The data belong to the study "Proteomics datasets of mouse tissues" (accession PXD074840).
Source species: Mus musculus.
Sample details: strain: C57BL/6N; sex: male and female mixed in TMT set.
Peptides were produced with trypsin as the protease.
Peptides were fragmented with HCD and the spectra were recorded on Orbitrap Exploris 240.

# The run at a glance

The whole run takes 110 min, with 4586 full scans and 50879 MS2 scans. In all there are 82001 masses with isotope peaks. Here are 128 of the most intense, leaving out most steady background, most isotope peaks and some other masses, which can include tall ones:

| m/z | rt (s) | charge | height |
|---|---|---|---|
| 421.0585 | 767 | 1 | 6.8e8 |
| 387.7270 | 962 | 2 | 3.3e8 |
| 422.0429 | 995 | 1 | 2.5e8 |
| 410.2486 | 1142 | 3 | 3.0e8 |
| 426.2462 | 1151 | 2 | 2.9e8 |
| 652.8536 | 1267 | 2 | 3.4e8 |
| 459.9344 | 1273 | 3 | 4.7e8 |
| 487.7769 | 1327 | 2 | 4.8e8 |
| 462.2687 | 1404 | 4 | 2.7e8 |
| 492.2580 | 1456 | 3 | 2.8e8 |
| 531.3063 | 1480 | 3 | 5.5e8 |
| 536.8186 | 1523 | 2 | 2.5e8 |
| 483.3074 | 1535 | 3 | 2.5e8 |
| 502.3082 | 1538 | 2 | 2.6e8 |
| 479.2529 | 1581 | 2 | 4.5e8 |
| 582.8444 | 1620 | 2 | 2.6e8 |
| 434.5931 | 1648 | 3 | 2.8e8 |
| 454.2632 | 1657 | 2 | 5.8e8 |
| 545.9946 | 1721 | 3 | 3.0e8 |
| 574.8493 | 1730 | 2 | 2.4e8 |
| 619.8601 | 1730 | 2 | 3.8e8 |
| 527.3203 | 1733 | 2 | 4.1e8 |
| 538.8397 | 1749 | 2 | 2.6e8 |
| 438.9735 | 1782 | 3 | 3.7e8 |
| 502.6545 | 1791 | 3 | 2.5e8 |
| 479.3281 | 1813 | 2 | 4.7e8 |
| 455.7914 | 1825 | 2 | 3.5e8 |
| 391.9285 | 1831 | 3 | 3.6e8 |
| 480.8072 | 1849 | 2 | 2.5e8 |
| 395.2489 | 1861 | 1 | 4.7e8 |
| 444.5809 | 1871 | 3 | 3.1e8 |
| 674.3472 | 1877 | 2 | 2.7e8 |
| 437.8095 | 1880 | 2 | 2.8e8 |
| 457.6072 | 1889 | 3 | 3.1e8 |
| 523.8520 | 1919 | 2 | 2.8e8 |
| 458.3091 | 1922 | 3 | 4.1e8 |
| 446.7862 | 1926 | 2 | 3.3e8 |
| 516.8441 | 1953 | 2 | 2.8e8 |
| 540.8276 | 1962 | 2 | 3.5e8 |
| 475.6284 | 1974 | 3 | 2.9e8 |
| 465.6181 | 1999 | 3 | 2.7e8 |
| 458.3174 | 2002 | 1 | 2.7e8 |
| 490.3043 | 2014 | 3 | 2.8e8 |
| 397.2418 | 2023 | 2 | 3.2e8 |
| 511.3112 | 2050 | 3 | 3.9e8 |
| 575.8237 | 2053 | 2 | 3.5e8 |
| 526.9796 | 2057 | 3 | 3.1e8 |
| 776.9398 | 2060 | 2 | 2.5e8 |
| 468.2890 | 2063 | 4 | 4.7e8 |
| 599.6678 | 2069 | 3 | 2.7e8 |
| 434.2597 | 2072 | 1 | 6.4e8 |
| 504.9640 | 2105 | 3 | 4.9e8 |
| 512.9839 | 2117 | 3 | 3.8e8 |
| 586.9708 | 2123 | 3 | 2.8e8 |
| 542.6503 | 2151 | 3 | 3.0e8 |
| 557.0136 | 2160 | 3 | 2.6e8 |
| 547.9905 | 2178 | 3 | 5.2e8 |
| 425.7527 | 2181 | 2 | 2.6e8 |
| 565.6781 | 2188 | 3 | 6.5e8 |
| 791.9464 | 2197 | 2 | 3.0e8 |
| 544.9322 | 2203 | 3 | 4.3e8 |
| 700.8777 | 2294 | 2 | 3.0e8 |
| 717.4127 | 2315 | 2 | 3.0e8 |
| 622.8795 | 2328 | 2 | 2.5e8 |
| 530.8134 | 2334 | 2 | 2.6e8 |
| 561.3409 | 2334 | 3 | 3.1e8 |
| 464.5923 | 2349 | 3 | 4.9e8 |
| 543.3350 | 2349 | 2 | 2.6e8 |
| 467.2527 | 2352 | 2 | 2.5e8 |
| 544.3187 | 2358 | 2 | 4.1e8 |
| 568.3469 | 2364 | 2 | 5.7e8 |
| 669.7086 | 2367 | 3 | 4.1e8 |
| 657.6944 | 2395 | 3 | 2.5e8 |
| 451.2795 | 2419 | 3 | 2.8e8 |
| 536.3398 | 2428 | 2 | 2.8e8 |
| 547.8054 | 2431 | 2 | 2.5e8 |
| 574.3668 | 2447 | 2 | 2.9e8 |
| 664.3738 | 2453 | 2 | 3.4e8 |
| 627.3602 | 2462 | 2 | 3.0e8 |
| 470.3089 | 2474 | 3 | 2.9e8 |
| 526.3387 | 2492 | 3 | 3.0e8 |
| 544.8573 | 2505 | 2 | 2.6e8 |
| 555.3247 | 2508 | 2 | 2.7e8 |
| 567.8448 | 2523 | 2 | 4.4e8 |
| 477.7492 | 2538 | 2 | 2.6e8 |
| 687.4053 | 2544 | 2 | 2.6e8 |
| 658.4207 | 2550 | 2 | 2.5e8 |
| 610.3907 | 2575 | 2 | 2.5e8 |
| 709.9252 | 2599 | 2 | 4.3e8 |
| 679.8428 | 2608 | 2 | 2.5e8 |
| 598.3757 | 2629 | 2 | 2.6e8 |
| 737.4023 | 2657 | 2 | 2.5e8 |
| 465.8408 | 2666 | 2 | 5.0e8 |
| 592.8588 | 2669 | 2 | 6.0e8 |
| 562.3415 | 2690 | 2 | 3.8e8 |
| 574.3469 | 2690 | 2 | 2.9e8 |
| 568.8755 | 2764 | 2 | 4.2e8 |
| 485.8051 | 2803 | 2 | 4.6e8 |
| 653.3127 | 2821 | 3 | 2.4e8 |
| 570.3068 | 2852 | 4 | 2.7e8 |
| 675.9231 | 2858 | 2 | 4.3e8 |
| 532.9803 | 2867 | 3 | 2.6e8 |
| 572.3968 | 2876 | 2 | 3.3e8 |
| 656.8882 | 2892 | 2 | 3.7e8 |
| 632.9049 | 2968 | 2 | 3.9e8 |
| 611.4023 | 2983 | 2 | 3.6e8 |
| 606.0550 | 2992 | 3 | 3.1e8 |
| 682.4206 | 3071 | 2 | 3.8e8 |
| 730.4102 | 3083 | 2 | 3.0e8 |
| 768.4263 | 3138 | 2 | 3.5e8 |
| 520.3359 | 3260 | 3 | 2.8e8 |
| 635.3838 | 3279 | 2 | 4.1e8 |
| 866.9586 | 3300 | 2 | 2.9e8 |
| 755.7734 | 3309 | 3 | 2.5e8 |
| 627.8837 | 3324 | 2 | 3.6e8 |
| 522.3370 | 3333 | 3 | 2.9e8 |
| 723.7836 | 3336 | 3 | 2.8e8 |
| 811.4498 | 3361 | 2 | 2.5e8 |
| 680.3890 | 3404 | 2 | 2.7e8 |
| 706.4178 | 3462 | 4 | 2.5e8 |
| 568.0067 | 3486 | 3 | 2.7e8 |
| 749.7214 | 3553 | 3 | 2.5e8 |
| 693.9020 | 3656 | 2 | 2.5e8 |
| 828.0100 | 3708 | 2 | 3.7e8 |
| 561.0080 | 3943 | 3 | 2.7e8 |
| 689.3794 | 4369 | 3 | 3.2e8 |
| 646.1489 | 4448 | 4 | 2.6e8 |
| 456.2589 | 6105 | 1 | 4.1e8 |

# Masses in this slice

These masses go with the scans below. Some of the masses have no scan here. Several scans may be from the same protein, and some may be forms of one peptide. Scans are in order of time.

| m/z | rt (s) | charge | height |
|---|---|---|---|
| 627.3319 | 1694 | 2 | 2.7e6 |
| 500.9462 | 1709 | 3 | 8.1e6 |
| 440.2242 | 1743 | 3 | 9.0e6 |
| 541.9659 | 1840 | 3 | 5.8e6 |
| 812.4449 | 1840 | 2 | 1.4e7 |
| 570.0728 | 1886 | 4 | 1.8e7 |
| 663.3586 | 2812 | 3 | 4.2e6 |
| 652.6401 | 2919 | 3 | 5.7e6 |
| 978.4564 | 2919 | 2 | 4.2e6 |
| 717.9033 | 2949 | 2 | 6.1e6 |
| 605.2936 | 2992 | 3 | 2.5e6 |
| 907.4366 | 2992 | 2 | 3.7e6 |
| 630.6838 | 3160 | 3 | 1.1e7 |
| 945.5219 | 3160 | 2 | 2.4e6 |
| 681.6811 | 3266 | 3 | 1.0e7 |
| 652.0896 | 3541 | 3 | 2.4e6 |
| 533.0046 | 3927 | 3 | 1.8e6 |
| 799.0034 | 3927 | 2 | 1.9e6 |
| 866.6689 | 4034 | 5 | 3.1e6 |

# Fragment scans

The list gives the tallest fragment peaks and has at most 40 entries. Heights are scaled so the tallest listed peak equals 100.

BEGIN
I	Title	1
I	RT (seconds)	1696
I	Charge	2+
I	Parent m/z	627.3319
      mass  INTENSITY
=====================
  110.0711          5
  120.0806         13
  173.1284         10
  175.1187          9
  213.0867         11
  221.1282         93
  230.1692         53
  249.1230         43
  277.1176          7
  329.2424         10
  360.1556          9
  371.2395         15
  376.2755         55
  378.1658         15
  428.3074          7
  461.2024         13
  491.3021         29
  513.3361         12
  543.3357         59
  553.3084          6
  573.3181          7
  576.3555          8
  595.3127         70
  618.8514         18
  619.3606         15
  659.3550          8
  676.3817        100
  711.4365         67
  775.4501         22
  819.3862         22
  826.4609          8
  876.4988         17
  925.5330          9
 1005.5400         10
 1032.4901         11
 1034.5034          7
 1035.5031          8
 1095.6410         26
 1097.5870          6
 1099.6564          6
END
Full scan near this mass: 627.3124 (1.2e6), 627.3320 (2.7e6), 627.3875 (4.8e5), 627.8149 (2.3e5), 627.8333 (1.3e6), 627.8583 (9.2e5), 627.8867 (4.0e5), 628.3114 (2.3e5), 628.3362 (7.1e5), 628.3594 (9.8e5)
Fragment assignments: 376.2755 y(1), 491.3021 y(2), 619.3606 y(3), 676.3817 y(4), 775.4501 y(5), 876.4988 y(6), 1005.5400 y(7), 249.1230 b(2), 378.1658 b(3), 659.3550 y(4)-NH3, 360.1556 b(3)-H2O, 461.2024 b(4)-H2O, 221.1282 a(2), 277.1176 int FE, 120.0806 Imm-F, 230.1692 cleaved tag
Potential peptides:
* TFETVGQDK[+229.1629]	firm
Source protein: Medium-chain acyl-CoA ligase ACSF2, mitochondrial (Acsf2, Q8VCW8)

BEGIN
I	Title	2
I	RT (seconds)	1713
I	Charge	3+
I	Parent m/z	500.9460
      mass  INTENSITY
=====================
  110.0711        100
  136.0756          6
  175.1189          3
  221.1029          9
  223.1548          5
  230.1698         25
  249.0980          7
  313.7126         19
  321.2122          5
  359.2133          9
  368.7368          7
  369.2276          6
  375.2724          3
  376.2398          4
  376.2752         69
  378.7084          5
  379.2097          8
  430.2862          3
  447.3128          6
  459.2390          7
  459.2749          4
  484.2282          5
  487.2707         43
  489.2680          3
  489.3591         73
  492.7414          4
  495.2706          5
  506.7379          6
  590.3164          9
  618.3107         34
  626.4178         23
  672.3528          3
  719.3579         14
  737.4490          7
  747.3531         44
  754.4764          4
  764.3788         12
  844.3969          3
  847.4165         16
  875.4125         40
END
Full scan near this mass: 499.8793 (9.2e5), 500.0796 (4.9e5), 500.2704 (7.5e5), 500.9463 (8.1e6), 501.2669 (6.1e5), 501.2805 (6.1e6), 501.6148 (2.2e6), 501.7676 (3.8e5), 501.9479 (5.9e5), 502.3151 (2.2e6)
Fragment assignments: 376.2752 y(1), 489.3591 y(2), 626.4178 y(3), 313.7126 y(3)++, 754.4764 y(4), 359.2133 b(1), 487.2707 b(2), 618.3107 b(3), 747.3531 b(4), 875.4125 b(5), 506.7379 b(6)++, 737.4490 y(4)-NH3, 369.2276 y(4)-NH3++, 459.2749 a(2), 590.3164 a(3), 719.3579 a(4), 847.4165 a(5), 495.2706 prec-NH3+++, 379.2097 int QHL, 110.0711 Imm-H, 230.1698 cleaved tag
Potential peptides:
* [+229.1629]-EQMEQHLK[+229.1629]	firm
Source protein: Medium-chain acyl-CoA ligase ACSF2, mitochondrial (Acsf2, Q8VCW8)

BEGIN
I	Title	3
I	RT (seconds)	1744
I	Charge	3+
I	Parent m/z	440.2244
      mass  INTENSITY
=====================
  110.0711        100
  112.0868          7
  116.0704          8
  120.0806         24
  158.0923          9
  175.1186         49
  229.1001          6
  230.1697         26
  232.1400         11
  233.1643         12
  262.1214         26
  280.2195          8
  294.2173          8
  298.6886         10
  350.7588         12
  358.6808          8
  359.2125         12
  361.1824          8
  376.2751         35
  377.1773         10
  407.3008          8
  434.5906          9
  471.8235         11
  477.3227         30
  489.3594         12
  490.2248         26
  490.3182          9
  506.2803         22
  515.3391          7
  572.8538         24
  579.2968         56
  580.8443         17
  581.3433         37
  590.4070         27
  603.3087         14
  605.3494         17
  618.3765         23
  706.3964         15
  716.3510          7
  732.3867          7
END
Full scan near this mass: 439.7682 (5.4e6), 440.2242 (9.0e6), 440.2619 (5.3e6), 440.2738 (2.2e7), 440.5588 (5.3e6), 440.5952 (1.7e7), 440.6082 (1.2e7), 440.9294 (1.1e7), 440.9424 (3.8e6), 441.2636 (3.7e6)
Fragment assignments: 175.1186 y(1), 232.1400 y(2), 361.1824 y(3), 490.2248 y(4), 603.3087 y(5), 579.2968 b(3), 716.3510 b(4), 358.6808 b(4)++, 158.0923 y(1)-NH3, 110.0711 Imm-H, 112.0868 Imm-R-NH3, 120.0806 Imm-F, 230.1697 cleaved tag
Potential peptides:
* [+229.1629]-FSDHIEEGR	firm
Source protein: Flavin-containing monooxygenase 3 (Fmo3, P97501)

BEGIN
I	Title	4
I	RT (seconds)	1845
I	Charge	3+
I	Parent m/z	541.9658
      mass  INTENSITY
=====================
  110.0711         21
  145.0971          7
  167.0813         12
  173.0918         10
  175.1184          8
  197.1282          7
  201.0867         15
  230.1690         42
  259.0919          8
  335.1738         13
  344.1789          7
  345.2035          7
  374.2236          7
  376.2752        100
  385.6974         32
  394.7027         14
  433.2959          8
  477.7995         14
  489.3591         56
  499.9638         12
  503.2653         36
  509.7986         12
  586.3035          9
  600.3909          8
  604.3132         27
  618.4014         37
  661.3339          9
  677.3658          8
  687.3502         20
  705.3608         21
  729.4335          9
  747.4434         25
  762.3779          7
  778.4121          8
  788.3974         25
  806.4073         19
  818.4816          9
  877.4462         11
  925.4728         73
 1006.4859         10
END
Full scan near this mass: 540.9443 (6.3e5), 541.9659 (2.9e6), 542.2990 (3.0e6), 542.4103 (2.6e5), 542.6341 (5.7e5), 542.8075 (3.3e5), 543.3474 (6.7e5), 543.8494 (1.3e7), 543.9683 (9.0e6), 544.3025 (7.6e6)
Fragment assignments: 376.2752 y(1), 489.3591 y(2), 618.4014 y(3), 747.4434 y(4), 818.4816 y(5), 374.2236 b(2), 503.2653 b(3), 604.3132 b(4), 705.3608 b(5), 806.4073 b(6), 877.4462 b(7), 1006.4859 b(8), 600.3909 y(3)-H2O, 729.4335 y(4)-H2O, 586.3035 b(4)-H2O, 687.3502 b(5)-H2O, 788.3974 b(6)-H2O, 677.3658 a(5), 778.4121 a(6), 145.0971 int TA-CO, 173.0918 int TA, 201.0867 int AE, 259.0919 int EE, 230.1690 cleaved tag
Potential peptides:
* [+229.1629]-SGETTTAEEIK[+229.1629]	firm
Source protein: Medium-chain acyl-CoA ligase ACSF2, mitochondrial (Acsf2, Q8VCW8)

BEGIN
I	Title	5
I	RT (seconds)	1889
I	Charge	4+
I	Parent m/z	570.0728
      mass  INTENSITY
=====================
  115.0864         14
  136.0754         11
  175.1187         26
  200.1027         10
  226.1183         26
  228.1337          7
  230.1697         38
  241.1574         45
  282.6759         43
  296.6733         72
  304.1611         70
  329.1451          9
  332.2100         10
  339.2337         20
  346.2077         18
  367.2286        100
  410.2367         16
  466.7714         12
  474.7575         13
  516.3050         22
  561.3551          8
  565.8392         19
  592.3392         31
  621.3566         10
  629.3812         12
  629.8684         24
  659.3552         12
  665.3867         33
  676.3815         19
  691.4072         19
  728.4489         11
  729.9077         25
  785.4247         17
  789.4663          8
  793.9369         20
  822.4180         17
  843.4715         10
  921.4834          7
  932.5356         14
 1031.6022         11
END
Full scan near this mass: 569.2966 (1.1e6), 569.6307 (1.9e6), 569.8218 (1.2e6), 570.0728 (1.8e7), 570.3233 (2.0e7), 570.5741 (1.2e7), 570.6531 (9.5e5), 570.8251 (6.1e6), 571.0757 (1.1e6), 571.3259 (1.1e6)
Fragment assignments: 175.1187 y(1), 304.1611 y(2), 932.5356 y(6), 466.7714 y(6)++, 1031.6022 y(7), 516.3050 y(7)++, 565.8392 y(8)++, 629.8684 y(9)++, 665.3867 y(10)++, 729.9077 y(11)++, 793.9369 y(12)++, 843.4715 y(13)++, 367.2286 b(1), 592.3392 b(3), 296.6733 b(3)++, 691.4072 b(4), 346.2077 b(4)++, 410.2367 b(5)++, 474.7575 b(6)++, 621.3566 y(9)-NH3++, 785.4247 y(12)-NH3++, 339.2337 a(1), 200.1027 int AQ, 226.1183 int PQ, 228.1337 int QV, 329.1451 int QEA, 629.3812 int GVK[+229.1629]D, 230.1697 cleaved tag
Potential peptides:
* [+229.1629]-HPQVQEAQVVGVK[+229.1629]DER	firm
Source protein: Medium-chain acyl-CoA ligase ACSF2, mitochondrial (Acsf2, Q8VCW8)

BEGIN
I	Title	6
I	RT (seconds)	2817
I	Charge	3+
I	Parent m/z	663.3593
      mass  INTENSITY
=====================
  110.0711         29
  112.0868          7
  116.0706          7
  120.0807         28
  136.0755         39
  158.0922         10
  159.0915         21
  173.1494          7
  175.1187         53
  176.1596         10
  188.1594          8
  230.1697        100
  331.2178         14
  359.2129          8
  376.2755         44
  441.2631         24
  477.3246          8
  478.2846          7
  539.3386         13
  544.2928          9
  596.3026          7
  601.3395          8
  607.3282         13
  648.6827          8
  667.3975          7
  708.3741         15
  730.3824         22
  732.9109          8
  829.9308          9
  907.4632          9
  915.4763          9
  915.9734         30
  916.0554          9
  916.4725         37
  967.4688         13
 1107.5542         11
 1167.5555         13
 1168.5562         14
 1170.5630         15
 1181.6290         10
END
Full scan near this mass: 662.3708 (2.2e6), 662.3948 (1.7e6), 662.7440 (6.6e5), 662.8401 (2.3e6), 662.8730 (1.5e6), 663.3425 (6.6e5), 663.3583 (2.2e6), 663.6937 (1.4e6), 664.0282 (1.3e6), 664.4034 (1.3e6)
Fragment assignments: 175.1187 y(1), 441.2631 y(4)++, 1181.6290 y(7), 331.2178 b(1), 478.2846 b(2), 607.3282 b(3), 708.3741 b(4), 1107.5542 b(8), 732.9109 b(9)++, 907.4632 b(11)++, 158.0922 y(1)-NH3, 112.0868 Imm-R-NH3, 120.0807 Imm-F, 136.0755 Imm-Y, 159.0915 Imm-W, 230.1697 cleaved tag
Potential peptides:
* [+229.1629]-TFETVGQDK[+229.1629]WYR	firm
Source protein: Medium-chain acyl-CoA ligase ACSF2, mitochondrial (Acsf2, Q8VCW8)

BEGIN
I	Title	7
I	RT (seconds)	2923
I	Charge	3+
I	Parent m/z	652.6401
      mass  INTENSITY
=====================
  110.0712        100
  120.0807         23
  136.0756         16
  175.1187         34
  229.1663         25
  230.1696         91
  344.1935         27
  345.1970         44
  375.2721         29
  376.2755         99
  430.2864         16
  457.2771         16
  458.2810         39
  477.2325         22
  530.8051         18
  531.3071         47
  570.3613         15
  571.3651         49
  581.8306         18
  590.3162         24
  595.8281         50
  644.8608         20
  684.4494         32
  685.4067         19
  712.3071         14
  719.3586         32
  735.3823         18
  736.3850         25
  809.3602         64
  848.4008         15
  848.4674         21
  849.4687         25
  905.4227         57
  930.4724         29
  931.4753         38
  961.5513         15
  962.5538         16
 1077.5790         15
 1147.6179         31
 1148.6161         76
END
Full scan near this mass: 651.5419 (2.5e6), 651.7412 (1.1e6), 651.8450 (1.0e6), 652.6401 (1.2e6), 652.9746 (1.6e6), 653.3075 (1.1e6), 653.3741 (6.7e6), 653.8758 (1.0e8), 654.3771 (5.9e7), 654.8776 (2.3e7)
Fragment assignments: 175.1187 y(1), 712.3071 y(5), 809.3602 y(6), 477.2325 b(2), 590.3162 b(3), 719.3586 b(4), 848.4008 b(5), 905.4227 b(6), 120.0807 Imm-F, 230.1696 cleaved tag
Potential peptides:
* [+229.1629]-SC[+57.0215]LEEGLEPTC[+57.0215]FER	firm
Source protein: Flavin-containing monooxygenase 3 (Fmo3, P97501)

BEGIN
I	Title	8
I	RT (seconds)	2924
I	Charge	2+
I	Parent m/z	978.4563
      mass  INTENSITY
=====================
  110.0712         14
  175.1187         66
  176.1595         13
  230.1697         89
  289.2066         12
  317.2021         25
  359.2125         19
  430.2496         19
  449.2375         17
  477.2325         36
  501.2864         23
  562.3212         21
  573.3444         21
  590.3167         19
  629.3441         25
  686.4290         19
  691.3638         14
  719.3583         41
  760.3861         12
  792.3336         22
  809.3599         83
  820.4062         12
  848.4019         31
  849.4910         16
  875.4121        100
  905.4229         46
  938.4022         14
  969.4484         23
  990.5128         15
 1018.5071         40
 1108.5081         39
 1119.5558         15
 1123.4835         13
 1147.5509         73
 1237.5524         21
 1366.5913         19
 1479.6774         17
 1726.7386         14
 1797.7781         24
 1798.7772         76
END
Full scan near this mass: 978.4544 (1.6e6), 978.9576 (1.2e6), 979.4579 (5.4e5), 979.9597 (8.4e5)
Same neutral mass as scan 7, in a different charge state and at about the same time. Recurring here: that scan's b(2), b(3), b(4), b(5), b(6), y(1) and y(6).
Fragment assignments: 175.1187 y(1), 809.3599 y(6), 938.4022 y(7), 1108.5081 y(9), 1237.5524 y(10), 1366.5913 y(11), 1479.6774 y(12), 317.2021 b(1), 477.2325 b(2), 590.3167 b(3), 719.3583 b(4), 848.4019 b(5), 905.4229 b(6), 1018.5071 b(7), 1147.5509 b(8), 792.3336 y(6)-NH3, 289.2066 a(1), 449.2375 a(2), 562.3212 a(3), 691.3638 a(4), 820.4062 a(5), 990.5128 a(7), 1119.5558 a(8), 969.4484 prec-H2O++, 230.1697 cleaved tag
Potential peptides:
* [+229.1629]-SC[+57.0215]LEEGLEPTC[+57.0215]FER	firm
Source protein: Flavin-containing monooxygenase 3 (Fmo3, P97501)

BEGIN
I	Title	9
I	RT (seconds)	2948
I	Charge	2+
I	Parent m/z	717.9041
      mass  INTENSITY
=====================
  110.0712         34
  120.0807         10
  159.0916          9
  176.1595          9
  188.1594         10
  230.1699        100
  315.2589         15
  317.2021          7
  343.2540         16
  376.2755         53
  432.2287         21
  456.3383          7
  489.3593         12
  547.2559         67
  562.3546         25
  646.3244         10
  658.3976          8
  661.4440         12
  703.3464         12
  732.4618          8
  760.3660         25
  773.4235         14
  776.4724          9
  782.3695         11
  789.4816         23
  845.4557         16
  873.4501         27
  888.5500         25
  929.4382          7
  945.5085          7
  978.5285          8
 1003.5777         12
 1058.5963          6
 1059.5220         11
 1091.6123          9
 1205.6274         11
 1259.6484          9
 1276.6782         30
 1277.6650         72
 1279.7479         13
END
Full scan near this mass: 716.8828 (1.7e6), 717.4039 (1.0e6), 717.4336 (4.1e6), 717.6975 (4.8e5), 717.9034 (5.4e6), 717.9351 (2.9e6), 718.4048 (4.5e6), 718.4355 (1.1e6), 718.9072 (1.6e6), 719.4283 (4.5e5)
Fragment assignments: 376.2755 y(1), 562.3546 y(2), 732.4618 y(4), 789.4816 y(5), 888.5500 y(6), 1003.5777 y(7), 317.2021 b(1), 432.2287 b(2), 547.2559 b(3), 646.3244 b(4), 703.3464 b(5), 760.3660 b(6), 873.4501 b(7), 1059.5220 b(8), 845.4557 a(7), 159.0916 Imm-W, 230.1699 cleaved tag
Potential peptides:
* [+229.1629]-SDDVGGLWK[+229.1629]	firm
Source protein: Flavin-containing monooxygenase 3 (Fmo3, P97501)

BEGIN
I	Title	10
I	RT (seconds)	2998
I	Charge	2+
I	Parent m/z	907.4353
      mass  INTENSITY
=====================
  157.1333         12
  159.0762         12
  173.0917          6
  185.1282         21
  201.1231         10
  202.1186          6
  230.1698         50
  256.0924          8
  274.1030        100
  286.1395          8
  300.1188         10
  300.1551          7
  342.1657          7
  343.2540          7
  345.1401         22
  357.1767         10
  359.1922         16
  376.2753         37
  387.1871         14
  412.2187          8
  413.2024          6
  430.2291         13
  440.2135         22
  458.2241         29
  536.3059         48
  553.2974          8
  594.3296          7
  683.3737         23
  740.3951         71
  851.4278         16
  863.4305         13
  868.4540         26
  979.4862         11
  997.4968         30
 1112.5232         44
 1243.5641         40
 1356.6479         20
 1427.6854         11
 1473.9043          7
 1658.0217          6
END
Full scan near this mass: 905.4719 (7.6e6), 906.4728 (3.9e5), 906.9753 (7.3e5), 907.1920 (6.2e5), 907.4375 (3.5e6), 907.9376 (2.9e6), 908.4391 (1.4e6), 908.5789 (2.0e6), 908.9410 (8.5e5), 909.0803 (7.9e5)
Fragment assignments: 376.2753 y(1), 536.3059 y(2), 683.3737 y(3), 740.3951 y(4), 868.4540 y(5), 997.4968 y(6), 1112.5232 y(7), 1243.5641 y(8), 1356.6479 y(9), 1427.6854 y(10), 159.0762 b(2), 274.1030 b(3), 387.1871 b(4), 458.2241 b(5), 851.4278 y(5)-NH3, 979.4862 y(6)-H2O, 256.0924 b(3)-H2O, 440.2135 b(5)-H2O, 553.2974 b(6)-H2O, 359.1922 a(4), 430.2291 a(5), 157.1333 int IA-CO, 185.1282 int IA, 286.1395 int GDI, 300.1551 int DIA, 357.1767 int GDIA, 230.1698 cleaved tag
Potential peptides:
* TGDIALMDEQGFC[+57.0215]K[+229.1629]	firm
Source protein: Medium-chain acyl-CoA ligase ACSF2, mitochondrial (Acsf2, Q8VCW8)

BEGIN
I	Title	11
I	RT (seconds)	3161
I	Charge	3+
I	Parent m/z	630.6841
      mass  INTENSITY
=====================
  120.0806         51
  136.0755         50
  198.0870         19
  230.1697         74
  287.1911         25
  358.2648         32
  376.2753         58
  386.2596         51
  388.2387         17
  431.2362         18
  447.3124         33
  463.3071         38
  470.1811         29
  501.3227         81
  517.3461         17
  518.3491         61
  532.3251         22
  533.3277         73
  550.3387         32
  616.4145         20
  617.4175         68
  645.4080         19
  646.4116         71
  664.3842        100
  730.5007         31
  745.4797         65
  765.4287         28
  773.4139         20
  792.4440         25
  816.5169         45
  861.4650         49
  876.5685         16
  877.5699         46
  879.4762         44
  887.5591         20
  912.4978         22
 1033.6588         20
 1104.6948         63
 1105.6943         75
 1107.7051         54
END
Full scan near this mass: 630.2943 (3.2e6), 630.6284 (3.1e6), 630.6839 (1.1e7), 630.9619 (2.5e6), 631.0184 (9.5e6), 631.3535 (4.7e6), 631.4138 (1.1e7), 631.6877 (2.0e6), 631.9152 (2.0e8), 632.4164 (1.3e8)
Fragment assignments: 376.2753 y(1), 463.3071 y(2), 550.3387 y(3), 765.4287 y(5), 912.4978 y(6), 388.2387 b(2), 501.3227 b(3), 664.3842 b(4), 792.4440 b(5), 879.4762 b(6), 358.2648 y(1)-H2O, 532.3251 y(3)-H2O, 861.4650 b(6)-H2O, 120.0806 Imm-F, 136.0755 Imm-Y, 230.1697 cleaved tag
Potential peptides:
* [+229.1629]-ASIYQSVFTNSSK[+229.1629]	firm
Source protein: Flavin-containing monooxygenase 3 (Fmo3, P97501)

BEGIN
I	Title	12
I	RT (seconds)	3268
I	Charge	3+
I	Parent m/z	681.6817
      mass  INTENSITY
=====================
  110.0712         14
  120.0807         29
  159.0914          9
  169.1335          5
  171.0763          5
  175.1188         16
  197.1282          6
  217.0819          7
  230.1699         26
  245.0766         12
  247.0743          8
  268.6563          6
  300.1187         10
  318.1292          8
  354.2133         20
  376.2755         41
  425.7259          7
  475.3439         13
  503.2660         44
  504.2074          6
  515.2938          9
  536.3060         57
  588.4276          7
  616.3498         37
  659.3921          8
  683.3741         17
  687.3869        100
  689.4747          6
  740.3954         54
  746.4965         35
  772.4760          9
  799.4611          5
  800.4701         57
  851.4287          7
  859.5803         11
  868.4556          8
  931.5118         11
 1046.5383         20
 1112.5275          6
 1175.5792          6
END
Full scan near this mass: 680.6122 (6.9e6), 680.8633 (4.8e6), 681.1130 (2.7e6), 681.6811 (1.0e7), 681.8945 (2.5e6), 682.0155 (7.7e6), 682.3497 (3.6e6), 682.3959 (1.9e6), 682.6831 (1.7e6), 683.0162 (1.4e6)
Relative to scan 10, the neutral mass is about 229.17 Da heavier. The peaks in common include scan 10's y(1), y(2), y(3), y(4), y(5) and y(7). Shifted by that mass: scan 10's b(3) to 503.2660, b(4) to 616.3498, b(5) to 687.3869.
Fragment assignments: 376.2755 y(1), 536.3060 y(2), 268.6563 y(2)++, 683.3741 y(3), 740.3954 y(4), 868.4556 y(5), 1112.5275 y(7), 503.2660 b(3), 616.3498 b(4), 687.3869 b(5), 800.4701 b(6), 931.5118 b(7), 1046.5383 b(8), 1175.5792 b(9), 851.4287 y(5)-NH3, 659.3921 a(5), 772.4760 a(6), 217.0819 int DE-CO, 245.0766 int DE, 247.0743 int MD, 120.0807 Imm-F, 230.1699 cleaved tag
Potential peptides:
* [+229.1629]-TGDIALMDEQGFC[+57.0215]K[+229.1629]	firm
Source protein: Medium-chain acyl-CoA ligase ACSF2, mitochondrial (Acsf2, Q8VCW8)

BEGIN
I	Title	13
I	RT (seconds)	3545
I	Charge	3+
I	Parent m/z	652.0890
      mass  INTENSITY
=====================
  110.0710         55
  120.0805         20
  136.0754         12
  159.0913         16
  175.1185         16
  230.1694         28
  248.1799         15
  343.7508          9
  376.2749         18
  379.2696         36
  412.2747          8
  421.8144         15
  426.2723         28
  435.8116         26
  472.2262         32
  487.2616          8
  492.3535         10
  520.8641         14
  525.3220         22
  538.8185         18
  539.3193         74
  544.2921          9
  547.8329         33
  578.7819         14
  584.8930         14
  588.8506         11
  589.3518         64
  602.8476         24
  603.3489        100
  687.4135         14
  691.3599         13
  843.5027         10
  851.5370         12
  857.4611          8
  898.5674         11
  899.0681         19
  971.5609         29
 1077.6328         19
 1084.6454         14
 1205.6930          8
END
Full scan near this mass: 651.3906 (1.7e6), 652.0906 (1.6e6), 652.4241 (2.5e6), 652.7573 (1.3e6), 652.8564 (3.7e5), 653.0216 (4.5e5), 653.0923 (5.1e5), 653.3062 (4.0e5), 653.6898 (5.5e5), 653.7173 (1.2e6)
Fragment assignments: 175.1185 y(1), 687.4135 y(7), 843.5027 y(9), 971.5609 y(11), 1084.6454 y(12), 343.7508 b(2)++, 379.2696 b(3)++, 435.8116 b(4)++, 492.3535 b(5)++, 520.8641 b(6)++, 584.8930 b(8)++, 230.1694 cleaved tag
Potential peptides:
* [+229.1629]-K[+229.1629]VAIIGAGVSGLAAIR	firm
Source protein: Flavin-containing monooxygenase 3 (Fmo3, P97501)

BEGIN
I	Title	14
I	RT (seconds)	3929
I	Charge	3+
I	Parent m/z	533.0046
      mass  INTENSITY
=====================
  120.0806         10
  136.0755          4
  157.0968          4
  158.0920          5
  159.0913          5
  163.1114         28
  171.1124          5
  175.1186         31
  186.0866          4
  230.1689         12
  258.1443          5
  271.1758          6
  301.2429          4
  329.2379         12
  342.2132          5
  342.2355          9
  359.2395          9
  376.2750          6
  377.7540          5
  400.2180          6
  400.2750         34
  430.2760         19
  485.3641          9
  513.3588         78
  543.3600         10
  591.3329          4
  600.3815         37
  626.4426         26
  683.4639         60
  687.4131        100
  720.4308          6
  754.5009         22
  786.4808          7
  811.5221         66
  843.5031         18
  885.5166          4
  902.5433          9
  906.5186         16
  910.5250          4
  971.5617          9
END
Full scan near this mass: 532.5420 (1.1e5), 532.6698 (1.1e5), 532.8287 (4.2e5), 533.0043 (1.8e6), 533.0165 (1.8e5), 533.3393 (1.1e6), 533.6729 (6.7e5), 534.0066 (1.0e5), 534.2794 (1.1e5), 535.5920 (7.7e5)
Against scan 13, the neutral mass is about 357.25 Da lighter. Shared peaks include scan 13's y(1), y(7), y(9) and y(11).
Fragment assignments: 175.1186 y(1), 359.2395 y(3), 430.2760 y(4), 543.3600 y(5), 600.3815 y(6), 687.4131 y(7), 786.4808 y(8), 843.5031 y(9), 971.5617 y(11), 329.2379 b(1), 400.2750 b(2), 513.3588 b(3), 626.4426 b(4), 683.4639 b(5), 754.5009 b(6), 811.5221 b(7), 158.0920 y(1)-NH3, 271.1758 y(2)-NH3, 342.2132 y(3)-NH3, 301.2429 a(1), 485.3641 a(3), 157.0968 int GV, 171.1124 int IG, 186.0866 int GAG, 258.1443 int SGL, 230.1689 cleaved tag
Potential peptides:
* [+229.1629]-VAIIGAGVSGLAAIR	firm
Source protein: Flavin-containing monooxygenase 3 (Fmo3, P97501)

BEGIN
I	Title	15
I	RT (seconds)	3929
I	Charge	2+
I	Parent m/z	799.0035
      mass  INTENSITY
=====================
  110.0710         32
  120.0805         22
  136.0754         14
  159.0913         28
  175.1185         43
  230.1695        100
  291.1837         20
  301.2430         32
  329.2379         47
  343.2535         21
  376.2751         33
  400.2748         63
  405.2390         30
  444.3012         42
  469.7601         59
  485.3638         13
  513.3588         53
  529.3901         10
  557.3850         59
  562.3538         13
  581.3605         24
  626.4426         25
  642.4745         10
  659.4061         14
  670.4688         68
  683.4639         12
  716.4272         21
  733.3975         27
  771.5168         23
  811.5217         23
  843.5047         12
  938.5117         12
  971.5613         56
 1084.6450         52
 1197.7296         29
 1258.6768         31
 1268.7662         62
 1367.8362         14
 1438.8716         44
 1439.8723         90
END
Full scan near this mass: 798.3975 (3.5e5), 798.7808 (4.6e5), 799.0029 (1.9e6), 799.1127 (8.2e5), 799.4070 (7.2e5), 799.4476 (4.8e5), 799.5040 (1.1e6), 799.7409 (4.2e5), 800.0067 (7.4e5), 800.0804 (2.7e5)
The same neutral mass as scan 14, in a different charge state and at about the same time. The peaks in common include that scan's b(2), b(3), b(4), b(5), b(7), y(1), y(9) and y(11).
Fragment assignments: 175.1185 y(1), 843.5047 y(9), 971.5613 y(11), 1084.6450 y(12), 1197.7296 y(13), 1268.7662 y(14), 329.2379 b(1), 400.2748 b(2), 513.3588 b(3), 626.4426 b(4), 683.4639 b(5), 811.5217 b(7), 301.2430 a(1), 485.3638 a(3), 230.1695 cleaved tag
Potential peptides:
* [+229.1629]-VAIIGAGVSGLAAIR	firm
Source protein: Flavin-containing monooxygenase 3 (Fmo3, P97501)

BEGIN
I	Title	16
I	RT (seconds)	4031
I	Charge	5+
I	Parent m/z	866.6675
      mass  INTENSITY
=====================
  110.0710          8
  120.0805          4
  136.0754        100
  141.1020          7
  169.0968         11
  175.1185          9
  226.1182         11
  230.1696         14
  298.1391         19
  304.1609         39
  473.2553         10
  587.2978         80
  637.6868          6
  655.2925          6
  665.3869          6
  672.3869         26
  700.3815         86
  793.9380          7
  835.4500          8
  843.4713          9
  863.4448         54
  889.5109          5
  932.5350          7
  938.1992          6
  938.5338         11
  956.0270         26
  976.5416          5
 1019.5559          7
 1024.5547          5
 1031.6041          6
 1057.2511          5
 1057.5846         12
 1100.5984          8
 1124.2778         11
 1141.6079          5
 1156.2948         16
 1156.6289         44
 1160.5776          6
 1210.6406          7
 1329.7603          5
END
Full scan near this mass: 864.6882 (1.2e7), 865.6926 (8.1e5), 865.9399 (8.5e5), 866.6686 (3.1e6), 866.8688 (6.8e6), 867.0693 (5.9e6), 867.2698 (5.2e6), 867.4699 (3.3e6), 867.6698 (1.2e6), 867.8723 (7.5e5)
Against scan 5, the neutral mass is about 2052.04 Da heavier. The peaks in common include that scan's y(1), y(2), y(6), y(7), y(10)++, y(12)++ and y(13)++.
Fragment assignments: 175.1185 y(1), 304.1609 y(2), 932.5350 y(6), 1031.6041 y(7), 1329.7603 y(10), 665.3869 y(10)++, 793.9380 y(12)++, 843.4713 y(13)++, 956.0270 y(15)++, 637.6868 y(15)+++, 1024.5547 y(16)++, 938.1992 y(20)+++, 976.5416 y(21)+++, 1019.5559 y(22)+++, 1057.2511 y(23)+++, 1156.2948 y(26)+++, 1210.6406 y(27)+++, 473.2553 b(3), 587.2978 b(4), 700.3815 b(5), 863.4448 b(6), 1160.5776 b(9), 1141.6079 b(16)++, 672.3869 a(5), 835.4500 a(6), 141.1020 int PA-CO, 169.0968 int PA, 226.1182 int PQ, 298.1391 int PAE, 655.2925 int PAELED, 110.0710 Imm-H, 120.0805 Imm-F, 136.0754 Imm-Y, 230.1696 cleaved tag, 938.5338 y(20)+++ isotope, 1057.5846 y(23)+++ isotope, 1156.6289 y(26)+++ isotope
Potential peptides:
* [+229.1629]-GGENIYPAELEDFFLK[+229.1629]HPQVQEAQVVGVK[+229.1629]DER	firm
Source protein: Medium-chain acyl-CoA ligase ACSF2, mitochondrial (Acsf2, Q8VCW8)

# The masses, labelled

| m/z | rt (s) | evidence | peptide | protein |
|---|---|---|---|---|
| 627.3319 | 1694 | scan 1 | TFETVGQDK[+229.1629] | Acsf2 |
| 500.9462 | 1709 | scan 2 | [+229.1629]-EQMEQHLK[+229.1629] | Acsf2 |
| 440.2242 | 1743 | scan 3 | [+229.1629]-FSDHIEEGR | Fmo3 |
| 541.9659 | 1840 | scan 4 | [+229.1629]-SGETTTAEEIK[+229.1629] | Acsf2 |
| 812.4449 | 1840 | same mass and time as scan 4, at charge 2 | [+229.1629]-SGETTTAEEIK[+229.1629] | Acsf2 |
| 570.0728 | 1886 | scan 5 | [+229.1629]-HPQVQEAQVVGVK[+229.1629]DER | Acsf2 |
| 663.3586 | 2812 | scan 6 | [+229.1629]-TFETVGQDK[+229.1629]WYR | Acsf2 |
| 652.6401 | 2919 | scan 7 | [+229.1629]-SC[+57.0215]LEEGLEPTC[+57.0215]FER | Fmo3 |
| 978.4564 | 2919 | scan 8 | [+229.1629]-SC[+57.0215]LEEGLEPTC[+57.0215]FER | Fmo3 |
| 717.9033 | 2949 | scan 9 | [+229.1629]-SDDVGGLWK[+229.1629] | Fmo3 |
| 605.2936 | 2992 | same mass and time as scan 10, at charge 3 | TGDIALMDEQGFC[+57.0215]K[+229.1629] | Acsf2 |
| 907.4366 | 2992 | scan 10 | TGDIALMDEQGFC[+57.0215]K[+229.1629] | Acsf2 |
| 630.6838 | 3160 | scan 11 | [+229.1629]-ASIYQSVFTNSSK[+229.1629] | Fmo3 |
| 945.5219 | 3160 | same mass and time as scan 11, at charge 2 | [+229.1629]-ASIYQSVFTNSSK[+229.1629] | Fmo3 |
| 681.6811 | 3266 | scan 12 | [+229.1629]-TGDIALMDEQGFC[+57.0215]K[+229.1629] | Acsf2 |
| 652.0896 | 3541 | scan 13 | [+229.1629]-K[+229.1629]VAIIGAGVSGLAAIR | Fmo3 |
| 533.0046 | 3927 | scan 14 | [+229.1629]-VAIIGAGVSGLAAIR | Fmo3 |
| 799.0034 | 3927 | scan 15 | [+229.1629]-VAIIGAGVSGLAAIR | Fmo3 |
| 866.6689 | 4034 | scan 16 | [+229.1629]-GGENIYPAELEDFFLK[+229.1629]HPQVQEAQVVGVK[+229.1629]DER | Acsf2 |

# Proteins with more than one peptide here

- Scans 1, 2, 4, 5, 6, 10, 12 and 16: 7 peptides of Medium-chain acyl-CoA ligase ACSF2, mitochondrial (Acsf2, Q8VCW8). These scans cover residues 479-504, 516-547, 560-570 and 607-614 of its 615 residues.
- Scans 3, 7, 8, 9, 11, 13, 14 and 15: 6 peptides of Flavin-containing monooxygenase 3 (Fmo3, P97501). These scans cover residues 4-64 of its 534 residues.